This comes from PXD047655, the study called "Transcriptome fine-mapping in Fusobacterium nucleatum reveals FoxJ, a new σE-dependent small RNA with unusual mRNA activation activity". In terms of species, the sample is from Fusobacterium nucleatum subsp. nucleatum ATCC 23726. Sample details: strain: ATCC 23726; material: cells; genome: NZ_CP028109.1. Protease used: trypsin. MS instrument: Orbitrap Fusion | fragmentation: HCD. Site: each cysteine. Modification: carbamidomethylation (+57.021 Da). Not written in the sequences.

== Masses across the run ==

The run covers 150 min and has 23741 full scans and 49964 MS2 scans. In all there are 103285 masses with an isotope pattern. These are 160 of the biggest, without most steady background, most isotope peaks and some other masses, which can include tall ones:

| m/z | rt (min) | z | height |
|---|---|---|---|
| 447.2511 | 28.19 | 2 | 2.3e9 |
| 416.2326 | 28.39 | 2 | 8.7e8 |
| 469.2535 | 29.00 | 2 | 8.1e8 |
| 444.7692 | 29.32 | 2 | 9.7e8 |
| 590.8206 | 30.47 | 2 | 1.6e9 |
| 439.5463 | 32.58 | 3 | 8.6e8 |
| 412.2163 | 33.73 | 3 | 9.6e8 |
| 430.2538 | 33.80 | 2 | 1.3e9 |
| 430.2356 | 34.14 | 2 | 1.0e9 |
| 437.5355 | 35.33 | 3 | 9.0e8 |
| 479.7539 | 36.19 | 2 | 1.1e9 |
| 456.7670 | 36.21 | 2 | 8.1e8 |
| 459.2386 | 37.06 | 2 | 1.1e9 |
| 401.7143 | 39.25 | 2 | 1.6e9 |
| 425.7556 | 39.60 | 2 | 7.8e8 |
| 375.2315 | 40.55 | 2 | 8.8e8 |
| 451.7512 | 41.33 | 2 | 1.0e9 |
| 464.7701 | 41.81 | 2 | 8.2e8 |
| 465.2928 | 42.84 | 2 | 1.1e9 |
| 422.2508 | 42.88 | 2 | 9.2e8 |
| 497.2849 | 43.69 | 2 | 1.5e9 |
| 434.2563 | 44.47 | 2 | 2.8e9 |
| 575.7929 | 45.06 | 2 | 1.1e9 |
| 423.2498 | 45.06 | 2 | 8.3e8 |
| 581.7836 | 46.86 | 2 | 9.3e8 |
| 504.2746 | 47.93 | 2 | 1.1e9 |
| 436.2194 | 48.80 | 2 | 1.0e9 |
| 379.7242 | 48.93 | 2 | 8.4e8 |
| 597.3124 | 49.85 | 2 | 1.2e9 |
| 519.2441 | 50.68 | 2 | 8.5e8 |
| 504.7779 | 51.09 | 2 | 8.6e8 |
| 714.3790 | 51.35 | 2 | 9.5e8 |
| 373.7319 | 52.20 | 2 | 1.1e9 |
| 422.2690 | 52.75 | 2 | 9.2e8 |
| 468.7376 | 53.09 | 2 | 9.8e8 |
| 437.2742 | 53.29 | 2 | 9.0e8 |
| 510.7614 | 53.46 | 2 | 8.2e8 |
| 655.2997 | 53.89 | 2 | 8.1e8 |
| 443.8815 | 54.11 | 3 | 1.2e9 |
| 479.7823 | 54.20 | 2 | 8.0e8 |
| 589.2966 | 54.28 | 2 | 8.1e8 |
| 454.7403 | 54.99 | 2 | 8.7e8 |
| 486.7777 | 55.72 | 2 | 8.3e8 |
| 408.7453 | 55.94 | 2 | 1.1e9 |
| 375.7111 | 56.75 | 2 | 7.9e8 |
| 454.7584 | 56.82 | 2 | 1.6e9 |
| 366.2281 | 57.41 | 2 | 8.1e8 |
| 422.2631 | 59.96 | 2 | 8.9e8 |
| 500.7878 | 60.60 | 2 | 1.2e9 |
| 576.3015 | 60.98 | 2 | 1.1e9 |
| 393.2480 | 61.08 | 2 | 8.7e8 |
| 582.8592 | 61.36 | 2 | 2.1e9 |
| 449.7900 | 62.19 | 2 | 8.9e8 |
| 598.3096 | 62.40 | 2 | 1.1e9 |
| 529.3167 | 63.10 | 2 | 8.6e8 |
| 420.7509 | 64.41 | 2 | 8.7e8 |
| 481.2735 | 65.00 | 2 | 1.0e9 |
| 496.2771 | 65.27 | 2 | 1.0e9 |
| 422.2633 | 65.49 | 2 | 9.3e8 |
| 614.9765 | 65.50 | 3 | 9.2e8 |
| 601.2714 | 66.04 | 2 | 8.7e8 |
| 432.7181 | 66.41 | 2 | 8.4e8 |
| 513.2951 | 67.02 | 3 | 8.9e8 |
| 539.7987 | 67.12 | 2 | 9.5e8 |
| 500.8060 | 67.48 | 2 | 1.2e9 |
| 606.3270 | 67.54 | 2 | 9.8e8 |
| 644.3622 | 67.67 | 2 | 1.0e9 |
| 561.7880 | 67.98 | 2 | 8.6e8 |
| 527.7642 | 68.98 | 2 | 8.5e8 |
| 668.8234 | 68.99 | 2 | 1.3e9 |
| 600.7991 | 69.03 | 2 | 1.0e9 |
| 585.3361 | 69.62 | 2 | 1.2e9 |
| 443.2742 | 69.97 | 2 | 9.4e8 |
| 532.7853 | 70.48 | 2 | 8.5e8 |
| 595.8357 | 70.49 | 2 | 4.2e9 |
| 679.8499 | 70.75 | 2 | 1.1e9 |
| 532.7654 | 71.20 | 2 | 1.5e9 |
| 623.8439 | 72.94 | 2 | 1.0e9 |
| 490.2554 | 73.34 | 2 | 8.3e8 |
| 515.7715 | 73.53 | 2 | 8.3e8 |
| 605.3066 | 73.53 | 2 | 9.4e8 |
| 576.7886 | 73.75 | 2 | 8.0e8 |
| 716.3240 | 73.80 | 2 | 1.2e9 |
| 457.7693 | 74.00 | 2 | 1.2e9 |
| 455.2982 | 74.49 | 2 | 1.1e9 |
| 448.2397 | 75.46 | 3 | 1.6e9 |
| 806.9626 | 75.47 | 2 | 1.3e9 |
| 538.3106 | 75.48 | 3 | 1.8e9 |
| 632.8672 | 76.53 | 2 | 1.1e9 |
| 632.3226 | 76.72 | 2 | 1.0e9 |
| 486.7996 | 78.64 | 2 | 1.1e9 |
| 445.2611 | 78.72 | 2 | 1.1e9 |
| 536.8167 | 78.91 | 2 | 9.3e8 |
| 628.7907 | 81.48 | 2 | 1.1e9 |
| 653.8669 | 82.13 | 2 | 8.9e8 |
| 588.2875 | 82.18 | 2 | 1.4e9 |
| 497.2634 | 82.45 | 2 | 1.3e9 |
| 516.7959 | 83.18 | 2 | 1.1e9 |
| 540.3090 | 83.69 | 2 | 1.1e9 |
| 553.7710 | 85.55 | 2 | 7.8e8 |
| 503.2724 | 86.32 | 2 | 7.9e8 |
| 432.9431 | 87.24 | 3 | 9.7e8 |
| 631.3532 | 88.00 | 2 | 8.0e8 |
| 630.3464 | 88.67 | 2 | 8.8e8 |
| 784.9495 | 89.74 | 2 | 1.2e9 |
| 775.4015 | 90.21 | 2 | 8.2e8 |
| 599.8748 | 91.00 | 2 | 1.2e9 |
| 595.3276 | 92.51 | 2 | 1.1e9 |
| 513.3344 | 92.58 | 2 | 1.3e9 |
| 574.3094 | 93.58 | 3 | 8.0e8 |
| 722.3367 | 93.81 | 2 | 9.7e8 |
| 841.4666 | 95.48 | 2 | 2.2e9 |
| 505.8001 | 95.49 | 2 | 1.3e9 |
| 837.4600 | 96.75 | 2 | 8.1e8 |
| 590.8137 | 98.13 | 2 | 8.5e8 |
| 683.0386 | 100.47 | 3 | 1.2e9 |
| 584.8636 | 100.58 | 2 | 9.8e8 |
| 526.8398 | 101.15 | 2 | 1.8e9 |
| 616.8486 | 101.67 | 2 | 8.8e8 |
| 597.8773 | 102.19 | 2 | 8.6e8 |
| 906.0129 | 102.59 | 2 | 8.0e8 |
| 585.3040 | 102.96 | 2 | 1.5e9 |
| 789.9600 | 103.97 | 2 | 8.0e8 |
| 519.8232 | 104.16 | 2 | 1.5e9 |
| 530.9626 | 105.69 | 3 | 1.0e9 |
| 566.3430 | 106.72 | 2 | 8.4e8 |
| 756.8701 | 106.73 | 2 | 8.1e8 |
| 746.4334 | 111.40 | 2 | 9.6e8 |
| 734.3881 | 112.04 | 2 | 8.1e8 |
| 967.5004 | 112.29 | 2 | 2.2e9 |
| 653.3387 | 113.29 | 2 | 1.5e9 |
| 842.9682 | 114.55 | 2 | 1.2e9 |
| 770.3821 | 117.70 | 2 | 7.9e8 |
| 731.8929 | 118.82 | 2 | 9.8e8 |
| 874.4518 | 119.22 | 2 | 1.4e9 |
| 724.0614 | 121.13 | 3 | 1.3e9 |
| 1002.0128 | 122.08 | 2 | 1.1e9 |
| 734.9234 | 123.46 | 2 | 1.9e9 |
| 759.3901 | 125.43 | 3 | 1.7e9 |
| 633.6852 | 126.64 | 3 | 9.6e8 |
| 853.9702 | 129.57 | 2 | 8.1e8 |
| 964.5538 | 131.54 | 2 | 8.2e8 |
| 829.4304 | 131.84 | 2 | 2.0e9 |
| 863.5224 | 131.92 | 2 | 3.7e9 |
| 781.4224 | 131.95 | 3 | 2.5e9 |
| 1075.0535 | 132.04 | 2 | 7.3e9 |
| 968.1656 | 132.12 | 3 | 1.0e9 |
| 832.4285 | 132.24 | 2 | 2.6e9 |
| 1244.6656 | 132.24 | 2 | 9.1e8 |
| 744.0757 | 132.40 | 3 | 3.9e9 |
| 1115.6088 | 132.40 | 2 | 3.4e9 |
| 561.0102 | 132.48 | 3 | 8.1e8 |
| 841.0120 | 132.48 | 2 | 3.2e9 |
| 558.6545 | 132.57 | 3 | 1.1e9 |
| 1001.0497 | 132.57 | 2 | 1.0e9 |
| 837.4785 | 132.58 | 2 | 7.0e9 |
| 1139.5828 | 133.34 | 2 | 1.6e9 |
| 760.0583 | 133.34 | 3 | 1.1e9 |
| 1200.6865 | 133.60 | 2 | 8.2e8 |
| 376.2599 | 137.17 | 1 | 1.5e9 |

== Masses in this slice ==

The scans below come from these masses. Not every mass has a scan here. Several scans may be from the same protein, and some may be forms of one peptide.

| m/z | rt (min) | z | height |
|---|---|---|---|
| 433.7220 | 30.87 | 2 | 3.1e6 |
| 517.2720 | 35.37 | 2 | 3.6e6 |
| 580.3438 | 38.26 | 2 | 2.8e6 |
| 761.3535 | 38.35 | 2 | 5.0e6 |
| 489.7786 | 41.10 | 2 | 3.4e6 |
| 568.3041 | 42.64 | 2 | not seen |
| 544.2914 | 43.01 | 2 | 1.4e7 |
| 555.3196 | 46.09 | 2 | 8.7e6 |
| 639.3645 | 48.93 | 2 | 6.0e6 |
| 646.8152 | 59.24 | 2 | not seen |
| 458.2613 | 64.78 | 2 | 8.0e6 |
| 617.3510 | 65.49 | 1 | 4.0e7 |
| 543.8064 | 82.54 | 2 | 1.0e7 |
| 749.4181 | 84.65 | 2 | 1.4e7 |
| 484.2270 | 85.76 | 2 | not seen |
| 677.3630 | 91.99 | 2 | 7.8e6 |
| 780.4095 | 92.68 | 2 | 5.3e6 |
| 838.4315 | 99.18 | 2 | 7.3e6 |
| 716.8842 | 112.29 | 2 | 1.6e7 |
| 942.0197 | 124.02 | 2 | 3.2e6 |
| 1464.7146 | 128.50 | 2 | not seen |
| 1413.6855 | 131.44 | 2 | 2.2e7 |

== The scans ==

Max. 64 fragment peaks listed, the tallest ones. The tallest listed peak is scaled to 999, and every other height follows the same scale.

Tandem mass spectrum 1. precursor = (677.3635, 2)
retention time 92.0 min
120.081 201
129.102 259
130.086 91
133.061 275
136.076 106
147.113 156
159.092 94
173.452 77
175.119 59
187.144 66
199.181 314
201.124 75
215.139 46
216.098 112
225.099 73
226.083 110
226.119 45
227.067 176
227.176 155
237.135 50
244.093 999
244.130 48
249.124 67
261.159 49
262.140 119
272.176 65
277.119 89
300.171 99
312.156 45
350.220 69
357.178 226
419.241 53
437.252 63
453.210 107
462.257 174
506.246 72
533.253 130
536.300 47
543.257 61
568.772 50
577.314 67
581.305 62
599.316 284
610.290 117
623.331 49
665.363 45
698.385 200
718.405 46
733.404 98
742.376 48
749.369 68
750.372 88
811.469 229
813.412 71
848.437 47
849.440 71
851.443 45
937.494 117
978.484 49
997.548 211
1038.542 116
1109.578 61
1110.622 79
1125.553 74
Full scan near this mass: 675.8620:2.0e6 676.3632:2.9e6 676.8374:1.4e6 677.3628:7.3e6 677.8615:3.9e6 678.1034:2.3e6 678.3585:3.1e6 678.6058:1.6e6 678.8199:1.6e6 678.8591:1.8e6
What it could be: {"DQLWLVHSIDK": "50%", "DQLWIVHSIDK": "50%"}
Source protein: Disulfide isomerase (HMPREF0397_0026, D5R9Z1)
Fragment assignments, taking the likeliest candidate: 129.10 [y(1)-H2O], 130.09 [y(1)-NH3], 147.11 [y(1)], 159.09 [imm. W], 201.12 [int. SI], 216.10 [a(2)], 225.10 [int. HS], 226.08 [b(2)-H2O], 227.07 [b(2)-NH3], 237.14 [int. VH], 244.09 [b(2)], 244.13 [y(2)-H2O], 262.14 [y(2)], 272.18 [int. LW-CO], 300.17 [int. LW], 350.22 [int. LVH], 357.18 [b(3)], 437.25 [int. LVHS], 453.21 [int. HSID], 462.26 [y(4)], 536.30 [int. WLVH], 543.26 [b(4)], 581.31 [y(5)-H2O], 599.32 [y(5)], 698.39 [y(6)], 811.47 [y(7)], 997.55 [y(8)], 1110.62 [y(9)]

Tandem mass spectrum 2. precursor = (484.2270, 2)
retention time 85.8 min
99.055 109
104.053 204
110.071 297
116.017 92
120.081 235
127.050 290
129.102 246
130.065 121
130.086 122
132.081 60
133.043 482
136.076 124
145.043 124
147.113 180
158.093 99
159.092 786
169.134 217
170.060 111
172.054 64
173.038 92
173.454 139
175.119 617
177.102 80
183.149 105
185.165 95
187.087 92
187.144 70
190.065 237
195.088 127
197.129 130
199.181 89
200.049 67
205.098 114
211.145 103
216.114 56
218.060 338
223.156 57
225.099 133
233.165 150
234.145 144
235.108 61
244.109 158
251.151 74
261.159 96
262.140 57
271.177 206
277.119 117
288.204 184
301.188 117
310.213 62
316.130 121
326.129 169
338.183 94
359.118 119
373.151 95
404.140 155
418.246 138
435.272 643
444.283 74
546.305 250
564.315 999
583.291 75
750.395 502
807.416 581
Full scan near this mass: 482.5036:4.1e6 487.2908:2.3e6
What it could be: {"CGWEFIR": "99%"}
Source protein: Disulfide isomerase (HMPREF0397_0026, D5R9Z1)
Fragment assignments: 120.08 [imm. F], 133.04 [a(1)], 158.09 [y(1)-NH3], 159.09 [imm. W], 175.12 [y(1)], 190.07 [a(2)], 200.05 [b(2)-H2O], 216.11 [int. GW-CO], 218.06 [b(2)], 233.17 [int. FI-CO], 244.11 [int. GW], 261.16 [int. FI], 271.18 [y(2)-NH3], 277.12 [int. EF], 288.20 [y(2)], 316.13 [int. WE], 373.15 [int. GWE], 404.14 [b(3)], 418.25 [y(3)-NH3], 435.27 [y(3)], 546.31 [y(4)-H2O], 564.32 [y(4)], 750.40 [y(5)], 807.42 [y(6)]

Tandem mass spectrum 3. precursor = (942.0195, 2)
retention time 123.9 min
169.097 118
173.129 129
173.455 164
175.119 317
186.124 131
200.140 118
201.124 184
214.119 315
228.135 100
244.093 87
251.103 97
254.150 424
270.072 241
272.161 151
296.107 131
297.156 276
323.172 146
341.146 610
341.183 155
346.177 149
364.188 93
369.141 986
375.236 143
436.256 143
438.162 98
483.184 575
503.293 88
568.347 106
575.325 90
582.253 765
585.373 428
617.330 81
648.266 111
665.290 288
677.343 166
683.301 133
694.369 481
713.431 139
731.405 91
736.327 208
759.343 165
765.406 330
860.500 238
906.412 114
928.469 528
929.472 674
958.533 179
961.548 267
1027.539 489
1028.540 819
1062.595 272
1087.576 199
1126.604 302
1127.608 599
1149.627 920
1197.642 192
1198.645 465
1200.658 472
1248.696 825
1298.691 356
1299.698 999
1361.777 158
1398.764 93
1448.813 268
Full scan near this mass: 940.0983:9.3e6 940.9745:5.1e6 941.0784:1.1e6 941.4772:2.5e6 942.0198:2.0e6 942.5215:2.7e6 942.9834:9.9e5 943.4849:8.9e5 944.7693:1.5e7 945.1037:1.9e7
What it could be: {"ASLYSIVSTTFQPISLR": "99%"}
Source protein: Disulfide isomerase (HMPREF0397_0026, D5R9Z1)
Fragment assignments: 175.12 [y(1)], 254.15 [b(3)-H2O], 272.16 [b(3)], 346.18 [int. SLY-H2O], 364.19 [int. SLY], 375.24 [y(3)], 568.35 [y(5)-NH3], 585.37 [y(5)], 617.33 [b(6)-H2O], 713.43 [y(6)], 860.50 [y(7)], 961.55 [y(8)], 1062.60 [y(9)], 1149.63 [y(10)], 1248.70 [y(11)], 1361.78 [y(12)], 1448.81 [y(13)]

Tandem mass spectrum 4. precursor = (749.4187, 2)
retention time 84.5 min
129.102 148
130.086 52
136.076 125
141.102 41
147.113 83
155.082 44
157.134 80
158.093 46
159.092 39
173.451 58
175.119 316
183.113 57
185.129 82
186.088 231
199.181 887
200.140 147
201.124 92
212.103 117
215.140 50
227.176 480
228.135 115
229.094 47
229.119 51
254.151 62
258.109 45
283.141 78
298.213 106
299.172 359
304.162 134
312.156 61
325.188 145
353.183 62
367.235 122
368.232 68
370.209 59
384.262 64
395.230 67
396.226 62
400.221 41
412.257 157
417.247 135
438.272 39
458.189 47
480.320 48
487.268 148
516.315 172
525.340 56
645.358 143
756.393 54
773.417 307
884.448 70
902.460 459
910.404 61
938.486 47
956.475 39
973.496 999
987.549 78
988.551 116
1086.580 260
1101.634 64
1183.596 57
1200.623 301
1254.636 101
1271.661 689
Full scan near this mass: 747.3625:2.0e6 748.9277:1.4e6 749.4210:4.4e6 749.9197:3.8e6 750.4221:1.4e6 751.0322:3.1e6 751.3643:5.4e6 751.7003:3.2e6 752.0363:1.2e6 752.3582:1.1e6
What it could be: {"IIANLAEQEVLER": "99%"}
Source protein: Disulfide isomerase (HMPREF0397_0026, D5R9Z1)
Fragment assignments: 157.13 [int. IA-CO], 158.09 [y(1)-NH3], 175.12 [y(1)], 185.13 [int. IA], 186.09 [int. AN], 199.18 [a(2)], 200.14 [int. NL-CO], 201.12 [int. EV-CO], 227.18 [b(2)], 228.14 [int. NL], 229.12 [int. EV], 258.11 [int. EQ], 298.21 [b(3)], 299.17 [int. IAN], 304.16 [y(2)], 370.21 [int. ANLA], 384.26 [a(4)], 395.23 [b(4)-NH3], 400.22 [y(3)-NH3], 412.26 [b(4)], 417.25 [y(3)], 458.19 [int. AEQE], 516.32 [y(4)], 525.34 [b(5)], 645.36 [y(5)], 756.39 [y(6)-NH3], 773.42 [y(6)], 884.45 [y(7)-H2O], 902.46 [y(7)], 956.48 [y(8)-NH3], 973.50 [y(8)], 1086.58 [y(9)], 1183.60 [y(10)-NH3], 1200.62 [y(10)], 1254.64 [y(11)-NH3], 1271.66 [y(11)]

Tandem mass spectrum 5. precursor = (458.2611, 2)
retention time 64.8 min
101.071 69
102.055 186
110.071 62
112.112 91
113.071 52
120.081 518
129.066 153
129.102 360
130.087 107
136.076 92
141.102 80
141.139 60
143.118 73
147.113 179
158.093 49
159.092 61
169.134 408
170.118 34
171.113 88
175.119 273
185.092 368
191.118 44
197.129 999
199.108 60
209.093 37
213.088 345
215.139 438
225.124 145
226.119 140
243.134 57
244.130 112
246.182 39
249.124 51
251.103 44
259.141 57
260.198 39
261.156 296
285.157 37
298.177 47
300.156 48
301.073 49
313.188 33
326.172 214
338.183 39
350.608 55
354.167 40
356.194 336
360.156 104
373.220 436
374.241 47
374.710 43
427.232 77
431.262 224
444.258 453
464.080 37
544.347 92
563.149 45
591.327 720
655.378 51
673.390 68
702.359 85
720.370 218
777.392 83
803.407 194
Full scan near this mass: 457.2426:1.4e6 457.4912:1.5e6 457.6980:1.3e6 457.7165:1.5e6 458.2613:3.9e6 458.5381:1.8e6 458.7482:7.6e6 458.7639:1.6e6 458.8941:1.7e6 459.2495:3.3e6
What it could be: {"EIELGLNK": "99%"}
Source protein: Disulfide isomerase (HMPREF0397_0026, D5R9Z1)
Fragment assignments: 102.06 [a(1)], 129.10 [y(1)-H2O], 130.09 [y(1)-NH3], 147.11 [y(1)], 215.14 [a(2)], 225.12 [b(2)-H2O], 243.13 [b(2)], 244.13 [y(2)-NH3], 261.16 [y(2)], 285.16 [int. GLN], 300.16 [int. ELG], 354.17 [b(3)-H2O], 374.24 [y(3)], 431.26 [y(4)], 544.35 [y(5)], 673.39 [y(6)]

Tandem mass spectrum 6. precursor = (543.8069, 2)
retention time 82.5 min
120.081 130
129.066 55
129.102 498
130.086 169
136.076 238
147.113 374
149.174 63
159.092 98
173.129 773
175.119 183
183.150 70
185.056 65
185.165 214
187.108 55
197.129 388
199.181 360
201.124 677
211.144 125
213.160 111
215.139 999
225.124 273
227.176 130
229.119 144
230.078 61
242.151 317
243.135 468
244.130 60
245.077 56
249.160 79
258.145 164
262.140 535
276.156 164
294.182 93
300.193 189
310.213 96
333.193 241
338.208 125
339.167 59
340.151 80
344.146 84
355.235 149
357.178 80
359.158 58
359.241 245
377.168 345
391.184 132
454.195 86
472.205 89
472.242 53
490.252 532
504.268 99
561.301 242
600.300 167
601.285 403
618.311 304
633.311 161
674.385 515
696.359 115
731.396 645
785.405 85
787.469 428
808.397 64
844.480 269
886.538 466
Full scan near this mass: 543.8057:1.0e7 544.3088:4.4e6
What it could be: {"ELILQLDDK": "50%", "ELIIQLDDK": "50%"}
Source protein: Disulfide isomerase (HMPREF0397_0026, D5R9Z1)
Fragment assignments, taking the likeliest candidate: 129.10 [y(1)-H2O], 130.09 [y(1)-NH3], 147.11 [y(1)], 215.14 [a(2)], 225.12 [b(2)-H2O], 243.14 [b(2)], 244.13 [y(2)-H2O], 262.14 [y(2)], 338.21 [b(3)-H2O], 344.15 [int. LDD], 355.24 [int. ILQ], 357.18 [int. QLD], 359.16 [y(3)-H2O], 377.17 [y(3)], 472.21 [int. QLDD], 472.24 [y(4)-H2O], 490.25 [y(4)], 600.30 [y(5)-H2O], 601.29 [y(5)-NH3], 618.31 [y(5)], 731.40 [y(6)], 844.48 [y(7)]
Likely also present: IKDLDAELVEIDEK, charge 3, m/z 543.96; its peaks: 276.16 [y(2)], 391.18 [y(3)], 504.27 [y(4)], 633.31 [y(5)], 785.41 [b(7)]

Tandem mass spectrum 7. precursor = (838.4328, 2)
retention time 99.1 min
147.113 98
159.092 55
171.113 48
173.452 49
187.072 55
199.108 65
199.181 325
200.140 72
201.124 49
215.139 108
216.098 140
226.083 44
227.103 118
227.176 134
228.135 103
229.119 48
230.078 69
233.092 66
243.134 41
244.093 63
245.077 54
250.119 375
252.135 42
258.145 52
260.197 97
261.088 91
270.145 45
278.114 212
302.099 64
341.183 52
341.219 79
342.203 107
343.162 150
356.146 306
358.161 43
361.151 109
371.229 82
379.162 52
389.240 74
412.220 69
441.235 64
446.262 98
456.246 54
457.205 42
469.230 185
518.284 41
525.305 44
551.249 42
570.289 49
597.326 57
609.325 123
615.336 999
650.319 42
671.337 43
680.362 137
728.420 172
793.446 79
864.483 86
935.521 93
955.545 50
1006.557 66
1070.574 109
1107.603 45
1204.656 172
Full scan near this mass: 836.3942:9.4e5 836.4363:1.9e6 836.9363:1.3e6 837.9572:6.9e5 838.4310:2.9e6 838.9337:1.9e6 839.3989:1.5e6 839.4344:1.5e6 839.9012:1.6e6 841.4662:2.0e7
What it could be: {"NYTNIDNIIPEELK": "99%"}
Source protein: Disulfide isomerase (HMPREF0397_0026, D5R9Z1)
Fragment assignments: 147.11 [y(1)], 250.12 [a(2)], 260.20 [y(2)], 261.09 [b(2)-NH3], 278.11 [b(2)], 341.22 [int. NII], 343.16 [int. NID], 356.15 [int. PEE], 361.15 [b(3)-H2O], 371.23 [y(3)-H2O], 379.16 [b(3)], 389.24 [y(3)], 456.25 [int. IDNI], 457.21 [int. NIDN], 469.23 [int. IPEE], 518.28 [y(4)], 597.33 [y(5)-H2O], 615.34 [y(5)], 728.42 [y(6)], 955.55 [y(8)], 1070.57 [y(9)]

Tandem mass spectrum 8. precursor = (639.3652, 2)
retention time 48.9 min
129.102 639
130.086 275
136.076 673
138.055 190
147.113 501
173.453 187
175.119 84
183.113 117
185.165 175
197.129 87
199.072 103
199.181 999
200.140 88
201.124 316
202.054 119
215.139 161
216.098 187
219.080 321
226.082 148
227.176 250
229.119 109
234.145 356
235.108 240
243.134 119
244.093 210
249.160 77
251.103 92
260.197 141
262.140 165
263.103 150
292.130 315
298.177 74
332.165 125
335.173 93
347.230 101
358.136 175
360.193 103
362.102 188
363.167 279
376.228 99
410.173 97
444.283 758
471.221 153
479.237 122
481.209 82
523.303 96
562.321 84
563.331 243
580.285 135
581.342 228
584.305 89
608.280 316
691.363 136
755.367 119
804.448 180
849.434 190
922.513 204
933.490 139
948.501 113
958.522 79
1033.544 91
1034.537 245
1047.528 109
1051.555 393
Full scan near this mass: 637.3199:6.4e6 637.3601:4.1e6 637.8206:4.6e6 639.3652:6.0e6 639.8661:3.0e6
What it could be: {"IIENNIHPISK": "99%"}
Source protein: Disulfide isomerase (HMPREF0397_0026, D5R9Z1)
Fragment assignments: 129.10 [y(1)-H2O], 130.09 [y(1)-NH3], 147.11 [y(1)], 199.18 [a(2)], 227.18 [b(2)], 234.15 [y(2)], 298.18 [int. PIS], 347.23 [y(3)], 358.14 [int. ENN], 444.28 [y(4)], 471.22 [int. IENN], 479.24 [int. NNIH], 563.33 [y(5)-H2O], 581.34 [y(5)], 584.31 [b(5)], 922.51 [y(8)], 1033.54 [y(9)-H2O], 1034.54 [y(9)-NH3], 1051.56 [y(9)]
Likely also present: NETELENSTLK, charge 2, m/z 639.31; its peaks: 244.09 [b(2)], 260.20 [y(2)], 562.32 [y(5)], 691.36 [y(6)], 804.45 [y(7)], 933.49 [y(8)]

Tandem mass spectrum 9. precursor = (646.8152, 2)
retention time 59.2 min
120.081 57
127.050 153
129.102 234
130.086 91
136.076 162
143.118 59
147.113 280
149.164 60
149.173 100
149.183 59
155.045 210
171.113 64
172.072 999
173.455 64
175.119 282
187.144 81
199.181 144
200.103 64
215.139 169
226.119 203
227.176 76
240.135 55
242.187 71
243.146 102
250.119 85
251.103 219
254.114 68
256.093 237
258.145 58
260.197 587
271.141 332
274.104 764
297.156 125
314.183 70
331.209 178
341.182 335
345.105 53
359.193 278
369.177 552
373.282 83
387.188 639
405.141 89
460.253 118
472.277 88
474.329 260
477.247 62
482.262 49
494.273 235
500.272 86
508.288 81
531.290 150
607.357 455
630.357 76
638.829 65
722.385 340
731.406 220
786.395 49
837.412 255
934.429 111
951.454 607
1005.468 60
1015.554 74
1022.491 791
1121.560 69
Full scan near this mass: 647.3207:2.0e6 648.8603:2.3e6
What it could be: {"GNVANDDLYGVR": "99%"}
Source protein: Disulfide isomerase (HMPREF0397_0026, D5R9Z1)
Fragment assignments: 136.08 [imm. Y], 143.12 [int. VA-CO], 155.05 [b(2)-NH3], 171.11 [int. VA], 172.07 [b(2)], 175.12 [y(1)], 243.15 [a(3)], 254.11 [b(3)-NH3], 271.14 [b(3)], 314.18 [y(3)-NH3], 331.21 [y(3)], 345.11 [int. NDD], 477.25 [y(4)-NH3], 494.27 [y(4)], 607.36 [y(5)], 722.39 [y(6)], 837.41 [y(7)], 934.43 [y(8)-NH3], 951.45 [y(8)], 1005.47 [y(9)-NH3], 1022.49 [y(9)], 1121.56 [y(10)]

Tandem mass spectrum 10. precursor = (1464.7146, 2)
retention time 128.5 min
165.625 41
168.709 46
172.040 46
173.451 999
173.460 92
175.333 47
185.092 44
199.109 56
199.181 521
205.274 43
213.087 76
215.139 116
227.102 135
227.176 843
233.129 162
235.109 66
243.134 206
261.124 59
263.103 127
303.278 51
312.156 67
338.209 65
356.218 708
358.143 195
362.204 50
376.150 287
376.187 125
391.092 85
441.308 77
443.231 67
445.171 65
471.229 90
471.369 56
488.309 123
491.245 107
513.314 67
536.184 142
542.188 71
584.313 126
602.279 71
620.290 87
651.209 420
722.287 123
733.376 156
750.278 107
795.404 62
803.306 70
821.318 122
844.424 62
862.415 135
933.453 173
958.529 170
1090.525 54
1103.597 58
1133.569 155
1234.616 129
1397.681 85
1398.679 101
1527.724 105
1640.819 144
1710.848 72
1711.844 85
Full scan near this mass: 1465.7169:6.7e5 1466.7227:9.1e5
What it could be: {"ILEIPYDCDVALEYTSLAELEENTK": "99%"}
Source protein: Disulfide isomerase (HMPREF0397_0026, D5R9Z1)
Fragment assignments: 199.18 [a(2)], 227.18 [b(2)], 338.21 [b(3)-H2O], 356.22 [b(3)], 362.20 [y(3)], 376.15 [int. PYD], 391.09 [int. DCD], 491.25 [y(4)], 536.18 [int. PYDC], 602.28 [y(5)-H2O], 620.29 [y(5)], 651.21 [int. PYDCD], 733.38 [y(6)], 750.28 [int. PYDCDV], 862.42 [y(7)], 933.45 [y(8)], 1133.57 [y(10)], 1234.62 [y(11)], 1397.68 [y(12)], 1398.68 [y(12) isotope], 1710.85 [y(15)], 1711.84 [y(15) isotope]

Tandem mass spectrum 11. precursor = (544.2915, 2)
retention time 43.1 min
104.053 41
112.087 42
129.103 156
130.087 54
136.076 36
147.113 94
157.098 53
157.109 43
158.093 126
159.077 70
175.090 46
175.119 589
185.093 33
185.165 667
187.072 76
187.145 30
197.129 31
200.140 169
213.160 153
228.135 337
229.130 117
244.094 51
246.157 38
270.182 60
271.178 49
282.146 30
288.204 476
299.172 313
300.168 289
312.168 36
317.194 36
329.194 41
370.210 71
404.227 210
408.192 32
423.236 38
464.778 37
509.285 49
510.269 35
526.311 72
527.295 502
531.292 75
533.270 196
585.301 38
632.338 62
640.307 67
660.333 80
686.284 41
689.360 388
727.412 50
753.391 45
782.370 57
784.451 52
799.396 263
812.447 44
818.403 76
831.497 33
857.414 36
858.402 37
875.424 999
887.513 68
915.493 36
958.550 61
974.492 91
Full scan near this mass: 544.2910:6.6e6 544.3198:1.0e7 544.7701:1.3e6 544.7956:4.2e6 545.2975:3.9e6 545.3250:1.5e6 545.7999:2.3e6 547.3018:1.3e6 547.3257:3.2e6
What it could be: {"LVGEGVEGATR": "98%"}
Source protein: Disulfide isomerase (HMPREF0397_0026, D5R9Z1)
Fragment assignments: 112.09 [imm. R-NH3], 129.10 [int. VG-CO], 157.10 [int. VG], 157.11 [y(1)-H2O], 158.09 [y(1)-NH3], 159.08 [int. GE-CO], 175.12 [y(1)], 185.17 [a(2)], 187.07 [int. GE], 213.16 [b(2)], 244.09 [int. GEG], 270.18 [b(3)], 329.19 [y(3)-H2O], 404.23 [y(4)], 533.27 [y(5)], 632.34 [y(6)], 689.36 [y(7)], 818.40 [y(8)], 857.41 [y(9)-H2O], 858.40 [y(9)-NH3], 875.42 [y(9)], 974.49 [y(10)]

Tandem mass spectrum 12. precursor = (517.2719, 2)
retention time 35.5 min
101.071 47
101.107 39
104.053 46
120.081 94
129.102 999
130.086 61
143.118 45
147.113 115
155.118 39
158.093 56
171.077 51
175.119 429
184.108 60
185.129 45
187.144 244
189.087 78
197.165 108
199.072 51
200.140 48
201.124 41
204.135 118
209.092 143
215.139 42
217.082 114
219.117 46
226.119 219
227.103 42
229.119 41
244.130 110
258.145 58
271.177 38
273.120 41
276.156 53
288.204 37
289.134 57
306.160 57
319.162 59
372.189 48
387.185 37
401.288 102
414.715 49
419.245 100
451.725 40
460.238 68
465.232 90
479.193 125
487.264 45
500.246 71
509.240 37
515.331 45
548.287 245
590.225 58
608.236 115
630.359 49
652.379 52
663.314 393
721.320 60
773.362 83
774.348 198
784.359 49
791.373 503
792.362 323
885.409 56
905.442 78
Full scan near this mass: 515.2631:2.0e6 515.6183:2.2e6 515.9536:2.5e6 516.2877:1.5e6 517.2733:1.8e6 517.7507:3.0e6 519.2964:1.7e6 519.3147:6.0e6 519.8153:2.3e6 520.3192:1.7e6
What it could be: {"KIAIECDGK": "99%"}
Source protein: Disulfide isomerase (HMPREF0397_0026, D5R9Z1)
Fragment assignments: 101.11 [a(1)], 129.10 [y(1)-H2O], 130.09 [y(1)-NH3], 147.11 [y(1)], 204.14 [y(2)], 319.16 [y(3)], 479.19 [y(4)], 590.23 [y(5)-H2O], 608.24 [y(5)], 721.32 [y(6)], 774.35 [y(7)-H2O], 792.36 [y(7)], 905.44 [y(8)]
Likely also present: DKQDELMR, charge 2, m/z 517.75; its peaks: 175.12 [y(1)], 244.13 [b(2)], 306.16 [y(2)], 372.19 [b(3)], 419.25 [y(3)], 548.29 [y(4)], 663.31 [y(5)], 791.37 [y(6)]

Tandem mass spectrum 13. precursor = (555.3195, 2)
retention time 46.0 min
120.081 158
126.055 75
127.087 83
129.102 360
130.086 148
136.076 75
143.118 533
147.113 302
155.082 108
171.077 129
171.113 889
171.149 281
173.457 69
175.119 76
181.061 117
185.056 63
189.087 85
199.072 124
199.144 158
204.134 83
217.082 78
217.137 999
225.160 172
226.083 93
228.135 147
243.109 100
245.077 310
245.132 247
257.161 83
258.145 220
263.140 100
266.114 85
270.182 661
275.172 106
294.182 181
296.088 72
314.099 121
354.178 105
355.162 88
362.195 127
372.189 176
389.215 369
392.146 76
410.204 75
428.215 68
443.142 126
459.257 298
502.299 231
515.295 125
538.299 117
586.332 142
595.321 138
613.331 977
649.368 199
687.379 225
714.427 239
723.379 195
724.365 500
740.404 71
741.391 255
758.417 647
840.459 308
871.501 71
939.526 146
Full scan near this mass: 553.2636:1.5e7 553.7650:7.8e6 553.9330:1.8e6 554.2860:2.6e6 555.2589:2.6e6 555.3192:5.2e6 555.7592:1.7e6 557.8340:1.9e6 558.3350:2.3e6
What it could be: {"AVVVQGPPGTGK": "99%"}
Source protein: Disulfide isomerase (HMPREF0397_0026, D5R9Z1)
Fragment assignments: 127.09 [int. GP-CO], 129.10 [y(1)-H2O], 130.09 [y(1)-NH3], 143.12 [a(2)], 147.11 [y(1)], 155.08 [int. GP], 171.11 [b(2)], 171.15 [int. VV-CO], 199.14 [int. VV], 204.13 [y(2)], 228.14 [int. VQ], 270.18 [b(3)], 362.20 [y(8)-H2O²⁺], 410.20 [int. PPGTG], 459.26 [y(5)], 538.30 [y(6)-H2O], 595.32 [y(7)-H2O], 613.33 [y(7)], 723.38 [y(8)-H2O], 724.37 [y(8)-NH3], 741.39 [y(8)], 840.46 [y(9)], 939.53 [y(10)]

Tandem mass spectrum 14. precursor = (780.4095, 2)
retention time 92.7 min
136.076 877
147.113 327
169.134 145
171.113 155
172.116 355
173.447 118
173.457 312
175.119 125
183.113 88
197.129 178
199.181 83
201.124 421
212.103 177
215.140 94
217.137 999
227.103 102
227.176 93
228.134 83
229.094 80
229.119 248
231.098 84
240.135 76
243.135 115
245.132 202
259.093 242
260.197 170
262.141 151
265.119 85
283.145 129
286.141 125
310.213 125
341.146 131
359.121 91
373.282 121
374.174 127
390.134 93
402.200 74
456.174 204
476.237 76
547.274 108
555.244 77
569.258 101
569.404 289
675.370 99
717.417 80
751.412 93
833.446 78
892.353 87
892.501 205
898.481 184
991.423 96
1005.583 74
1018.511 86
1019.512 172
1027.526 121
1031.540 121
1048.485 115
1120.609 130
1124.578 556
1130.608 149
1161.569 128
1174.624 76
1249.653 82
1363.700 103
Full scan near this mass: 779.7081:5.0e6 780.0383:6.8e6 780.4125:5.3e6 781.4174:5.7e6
What it could be: {"VPNEDICYPVLLK": "99%"}
Source protein: Disulfide isomerase (HMPREF0397_0026, D5R9Z1)
Fragment assignments: 136.08 [imm. Y], 147.11 [y(1)], 169.13 [a(2)], 197.13 [b(2)], 260.20 [y(2)], 310.21 [int. PVL], 341.15 [int. PNE], 359.12 [int. NED], 373.28 [y(3)], 456.17 [int. PNED], 555.24 [b(5)], 569.26 [int. PNEDI], 569.40 [y(5)], 892.50 [y(7)], 991.42 [b(8)], 1005.58 [y(8)], 1120.61 [y(9)], 1249.65 [y(10)], 1363.70 [y(11)]
Likely also present: LGYTPEFTQLAYR, charge 2, m/z 779.90; its peaks: 171.11 [b(2)], 175.12 [y(1)], 751.41 [y(6)], 898.48 [y(7)], 1027.53 [y(8)], 1124.58 [y(9)]

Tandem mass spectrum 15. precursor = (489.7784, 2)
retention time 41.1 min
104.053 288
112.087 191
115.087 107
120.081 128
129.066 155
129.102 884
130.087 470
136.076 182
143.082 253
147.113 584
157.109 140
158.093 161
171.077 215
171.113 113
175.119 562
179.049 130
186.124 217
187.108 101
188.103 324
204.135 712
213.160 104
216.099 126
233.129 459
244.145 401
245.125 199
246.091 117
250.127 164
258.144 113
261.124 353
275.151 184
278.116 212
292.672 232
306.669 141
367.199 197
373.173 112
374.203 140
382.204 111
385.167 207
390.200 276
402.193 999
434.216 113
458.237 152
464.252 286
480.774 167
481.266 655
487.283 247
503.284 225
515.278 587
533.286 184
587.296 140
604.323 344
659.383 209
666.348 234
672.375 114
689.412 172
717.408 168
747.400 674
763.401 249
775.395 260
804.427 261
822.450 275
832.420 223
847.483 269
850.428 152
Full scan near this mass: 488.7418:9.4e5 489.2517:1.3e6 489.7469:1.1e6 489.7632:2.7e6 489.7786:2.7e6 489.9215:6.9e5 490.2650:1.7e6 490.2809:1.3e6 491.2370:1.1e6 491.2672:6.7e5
What it could be: {"RYNVAISR": "99%"}
Source protein: Disulfide isomerase (HMPREF0397_0026, D5R9Z1)
Fragment assignments: 112.09 [imm. R-NH3], 136.08 [imm. Y], 157.11 [y(1)-H2O], 158.09 [y(1)-NH3], 175.12 [y(1)], 245.13 [y(2)-NH3], 434.22 [b(3)], 480.77 [parent-H2O²⁺], 481.27 [parent-NH3²⁺], 515.28 [b(4)-H2O], 533.29 [b(4)], 587.30 [b(5)-NH3], 604.32 [b(5)], 659.38 [y(6)], 689.41 [a(6)], 717.41 [b(6)], 822.45 [y(7)]
Likely also present: MNRIPYGK, charge 2, m/z 489.76; its peaks: 147.11 [y(1)], 204.14 [y(2)], 246.09 [b(2)], 367.20 [y(3)], 402.19 [b(3)], 464.25 [y(4)], 775.40 [b(6)], 832.42 [b(7)], 847.48 [y(7)]

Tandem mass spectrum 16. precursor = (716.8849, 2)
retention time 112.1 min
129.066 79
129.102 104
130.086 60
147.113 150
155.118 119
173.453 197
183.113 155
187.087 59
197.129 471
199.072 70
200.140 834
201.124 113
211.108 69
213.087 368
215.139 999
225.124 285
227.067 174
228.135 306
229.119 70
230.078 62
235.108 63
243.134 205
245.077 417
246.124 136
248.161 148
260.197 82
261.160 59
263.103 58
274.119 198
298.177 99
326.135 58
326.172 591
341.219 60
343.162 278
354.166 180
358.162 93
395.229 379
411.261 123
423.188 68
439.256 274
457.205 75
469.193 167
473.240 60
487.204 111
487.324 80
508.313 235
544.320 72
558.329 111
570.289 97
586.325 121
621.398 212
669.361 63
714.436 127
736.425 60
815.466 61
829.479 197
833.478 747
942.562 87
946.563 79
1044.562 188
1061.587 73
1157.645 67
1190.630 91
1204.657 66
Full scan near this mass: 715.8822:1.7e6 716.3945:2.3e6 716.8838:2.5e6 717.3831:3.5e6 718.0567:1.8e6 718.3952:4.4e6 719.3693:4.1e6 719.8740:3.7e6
What it could be: {"EIEDIPDILFTK": "99%"}
Source protein: Disulfide isomerase (HMPREF0397_0026, D5R9Z1)
Fragment assignments: 129.10 [y(1)-H2O], 130.09 [y(1)-NH3], 147.11 [y(1)], 215.14 [a(2)], 225.12 [b(2)-H2O], 243.13 [b(2)], 248.16 [y(2)], 326.17 [int. DIP], 354.17 [b(3)-H2O], 358.16 [int. IED], 395.23 [y(3)], 439.26 [int. IPDI], 469.19 [b(4)-H2O], 487.20 [b(4)], 508.31 [y(4)], 586.33 [int. PDILF], 621.40 [y(5)], 736.43 [y(6)], 815.47 [y(7)-H2O], 833.48 [y(7)], 946.56 [y(8)], 1044.56 [y(9)-NH3], 1061.59 [y(9)], 1190.63 [y(10)]

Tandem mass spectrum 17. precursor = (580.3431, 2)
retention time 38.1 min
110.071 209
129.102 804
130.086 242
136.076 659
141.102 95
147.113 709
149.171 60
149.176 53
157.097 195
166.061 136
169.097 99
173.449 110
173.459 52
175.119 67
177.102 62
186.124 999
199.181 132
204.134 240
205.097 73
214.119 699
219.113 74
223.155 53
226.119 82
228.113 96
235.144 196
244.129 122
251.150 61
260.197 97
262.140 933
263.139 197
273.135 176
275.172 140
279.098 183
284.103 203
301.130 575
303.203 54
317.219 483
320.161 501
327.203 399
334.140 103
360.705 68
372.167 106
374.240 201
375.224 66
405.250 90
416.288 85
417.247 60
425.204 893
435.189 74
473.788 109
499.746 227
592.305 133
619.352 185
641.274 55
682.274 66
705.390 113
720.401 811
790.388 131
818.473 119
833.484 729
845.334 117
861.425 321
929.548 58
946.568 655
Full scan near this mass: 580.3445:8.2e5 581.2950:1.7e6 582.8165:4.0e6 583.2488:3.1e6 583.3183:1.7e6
What it could be: {"NVLITSQTRK": "99%"}
Source protein: Disulfide isomerase (HMPREF0397_0026, D5R9Z1)
Fragment assignments: 129.10 [y(1)-H2O], 130.09 [y(1)-NH3], 147.11 [y(1)], 186.12 [a(2)], 214.12 [b(2)], 327.20 [b(3)], 360.71 [y(6)²⁺], 417.25 [y(7)²⁺], 473.79 [y(8)²⁺], 619.35 [y(5)], 720.40 [y(6)], 833.48 [y(7)], 929.55 [y(8)-NH3], 946.57 [y(8)]
Likely also present: YHAGNNMGIGK, charge 2, m/z 581.28; its peaks: 204.13 [y(2)], 301.13 [b(2)], 317.22 [y(3)], 372.17 [b(3)], 374.24 [y(4)], 790.39 [y(8)], 845.33 [b(8)], 861.43 [y(9)]

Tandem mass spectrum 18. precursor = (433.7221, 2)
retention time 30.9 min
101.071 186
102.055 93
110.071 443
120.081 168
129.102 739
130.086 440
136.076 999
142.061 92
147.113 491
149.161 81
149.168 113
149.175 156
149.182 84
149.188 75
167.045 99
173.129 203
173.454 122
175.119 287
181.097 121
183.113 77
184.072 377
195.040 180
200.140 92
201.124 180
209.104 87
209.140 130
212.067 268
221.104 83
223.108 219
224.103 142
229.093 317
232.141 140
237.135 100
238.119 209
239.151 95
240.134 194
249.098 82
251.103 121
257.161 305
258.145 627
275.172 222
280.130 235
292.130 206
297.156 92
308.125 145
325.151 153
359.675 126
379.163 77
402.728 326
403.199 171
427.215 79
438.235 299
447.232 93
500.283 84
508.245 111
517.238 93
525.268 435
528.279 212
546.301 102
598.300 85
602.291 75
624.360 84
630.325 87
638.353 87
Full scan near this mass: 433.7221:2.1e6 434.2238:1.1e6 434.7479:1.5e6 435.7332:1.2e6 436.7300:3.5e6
What it could be: {"NNLSYQK": "99%"}
Source protein: Disulfide isomerase (HMPREF0397_0026, D5R9Z1)
Fragment assignments: 101.07 [imm. Q], 129.10 [y(1)-H2O], 130.09 [y(1)-NH3], 136.08 [imm. Y], 147.11 [y(1)], 212.07 [b(2)-NH3], 229.09 [b(2)], 257.16 [y(2)-H2O], 258.15 [y(2)-NH3], 275.17 [y(2)], 325.15 [b(3)-NH3], 379.16 [int. SYQ], 438.24 [y(3)], 508.25 [y(4)-NH3], 525.27 [y(4)], 638.35 [y(5)]

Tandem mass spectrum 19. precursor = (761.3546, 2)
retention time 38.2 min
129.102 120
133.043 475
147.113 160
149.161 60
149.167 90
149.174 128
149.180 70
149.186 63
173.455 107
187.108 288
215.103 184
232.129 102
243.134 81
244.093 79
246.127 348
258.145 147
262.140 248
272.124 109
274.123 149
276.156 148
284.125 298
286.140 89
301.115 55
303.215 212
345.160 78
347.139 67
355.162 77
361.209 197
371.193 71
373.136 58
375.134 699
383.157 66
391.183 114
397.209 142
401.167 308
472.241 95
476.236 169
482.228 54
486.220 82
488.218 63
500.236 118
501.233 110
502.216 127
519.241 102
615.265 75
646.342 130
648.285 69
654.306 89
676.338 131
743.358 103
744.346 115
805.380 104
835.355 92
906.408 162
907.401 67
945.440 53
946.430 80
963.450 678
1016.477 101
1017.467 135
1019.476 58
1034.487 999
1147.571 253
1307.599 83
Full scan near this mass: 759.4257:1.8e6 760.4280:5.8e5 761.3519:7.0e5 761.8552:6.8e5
What it could be: {"DVCIAGTENSGDRK": "99%"}
Source protein: Disulfide isomerase (HMPREF0397_0026, D5R9Z1)
Fragment assignments: 129.10 [y(1)-H2O], 133.04 [imm. C(cam)], 147.11 [y(1)], 187.11 [a(2)], 215.10 [b(2)], 244.09 [int. EN], 246.13 [int. CI-CO], 274.12 [int. CI], 303.22 [y(2)], 345.16 [int. CIA], 347.14 [a(3)], 375.13 [b(3)], 482.23 [y(9)²⁺], 488.22 [b(4)], 654.31 [y(12)²⁺], 676.34 [y(6)], 805.38 [y(7)], 945.44 [y(9)-H2O], 946.43 [y(9)-NH3], 963.45 [y(9)], 1016.48 [y(10)-H2O], 1017.47 [y(10)-NH3], 1034.49 [y(10)], 1147.57 [y(11)], 1307.60 [y(12)]

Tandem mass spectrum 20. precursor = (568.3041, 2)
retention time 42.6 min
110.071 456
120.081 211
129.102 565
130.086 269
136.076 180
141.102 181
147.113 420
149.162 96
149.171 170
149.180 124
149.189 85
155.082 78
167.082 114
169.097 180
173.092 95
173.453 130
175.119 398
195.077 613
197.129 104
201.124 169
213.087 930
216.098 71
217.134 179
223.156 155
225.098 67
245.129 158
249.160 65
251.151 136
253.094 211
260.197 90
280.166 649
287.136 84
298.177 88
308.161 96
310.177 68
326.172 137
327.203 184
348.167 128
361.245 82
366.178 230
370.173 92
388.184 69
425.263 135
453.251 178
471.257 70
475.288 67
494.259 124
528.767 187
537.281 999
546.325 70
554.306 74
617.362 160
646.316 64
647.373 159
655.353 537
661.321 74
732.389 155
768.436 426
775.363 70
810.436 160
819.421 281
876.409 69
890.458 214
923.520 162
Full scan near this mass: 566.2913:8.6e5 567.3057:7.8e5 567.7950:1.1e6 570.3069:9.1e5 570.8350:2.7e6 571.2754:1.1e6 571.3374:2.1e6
What it could be: {"NTKHMYTLK": "50%"}
Source protein: ComF family protein (HMPREF0397_0412, D5RB27), if the peptide is right
Fragment assignments: 110.07 [imm. H], 129.10 [y(1)-H2O], 130.09 [y(1)-NH3], 136.08 [imm. Y], 147.11 [y(1)], 216.10 [b(2)], 260.20 [y(2)], 361.25 [y(3)], 388.18 [b(6)²⁺], 655.35 [y(5)], 775.36 [b(6)], 876.41 [b(7)]

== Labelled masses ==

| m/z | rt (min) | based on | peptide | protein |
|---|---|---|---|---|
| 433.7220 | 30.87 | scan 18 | NNLSYQK | Disulfide isomerase (D5R9Z1) |
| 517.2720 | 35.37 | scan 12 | KIAIECDGK | Disulfide isomerase (D5R9Z1) |
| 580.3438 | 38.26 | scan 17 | NVLITSQTRK | Disulfide isomerase (D5R9Z1) |
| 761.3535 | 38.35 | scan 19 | DVCIAGTENSGDRK | Disulfide isomerase (D5R9Z1) |
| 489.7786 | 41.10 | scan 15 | RYNVAISR | Disulfide isomerase (D5R9Z1) |
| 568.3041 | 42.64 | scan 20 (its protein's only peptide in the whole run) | NTKHMYTLK (uncertain) | ComF family protein (D5RB27), if the peptide is right (rests on one peptide) |
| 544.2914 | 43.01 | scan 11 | LVGEGVEGATR | Disulfide isomerase (D5R9Z1) |
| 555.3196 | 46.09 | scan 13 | AVVVQGPPGTGK | Disulfide isomerase (D5R9Z1) |
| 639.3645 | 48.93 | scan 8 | IIENNIHPISK | Disulfide isomerase (D5R9Z1) |
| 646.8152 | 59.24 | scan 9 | GNVANDDLYGVR | Disulfide isomerase (D5R9Z1) |
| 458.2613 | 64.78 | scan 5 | EIELGLNK | Disulfide isomerase (D5R9Z1) |
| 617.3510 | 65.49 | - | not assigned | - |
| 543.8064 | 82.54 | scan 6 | ELILQLDDK (I or L uncertain) | Disulfide isomerase (D5R9Z1) |
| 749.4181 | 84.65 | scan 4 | IIANLAEQEVLER | Disulfide isomerase (D5R9Z1) |
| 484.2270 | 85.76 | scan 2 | CGWEFIR | Disulfide isomerase (D5R9Z1) |
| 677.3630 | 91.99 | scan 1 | DQLWLVHSIDK (I or L uncertain) | Disulfide isomerase (D5R9Z1) |
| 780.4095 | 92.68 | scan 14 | VPNEDICYPVLLK | Disulfide isomerase (D5R9Z1) |
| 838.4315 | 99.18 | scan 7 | NYTNIDNIIPEELK | Disulfide isomerase (D5R9Z1) |
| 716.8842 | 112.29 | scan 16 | EIEDIPDILFTK | Disulfide isomerase (D5R9Z1) |
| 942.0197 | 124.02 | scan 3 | ASLYSIVSTTFQPISLR | Disulfide isomerase (D5R9Z1) |
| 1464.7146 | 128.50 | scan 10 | ILEIPYDCDVALEYTSLAELEENTK | Disulfide isomerase (D5R9Z1) |
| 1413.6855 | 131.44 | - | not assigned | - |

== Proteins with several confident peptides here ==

- Scans 1, 2, 3, 4, 5, 6, 7, 8, 9, 10, 11, 12, 13, 14, 15, 16, 17, 18 and 19: 19 peptides of Disulfide isomerase (HMPREF0397_0026, D5R9Z1). These scans cover residues 55-61, 174-186, 237-247, 332-343, 361-372, 389-398, 542-549, 604-617, 625-638, 715-739, 1106-1134, 1276-1286, 1288-1295, 1298-1308, 1381-1389, 1398-1417 and 1433-1441 of its 1475 residues.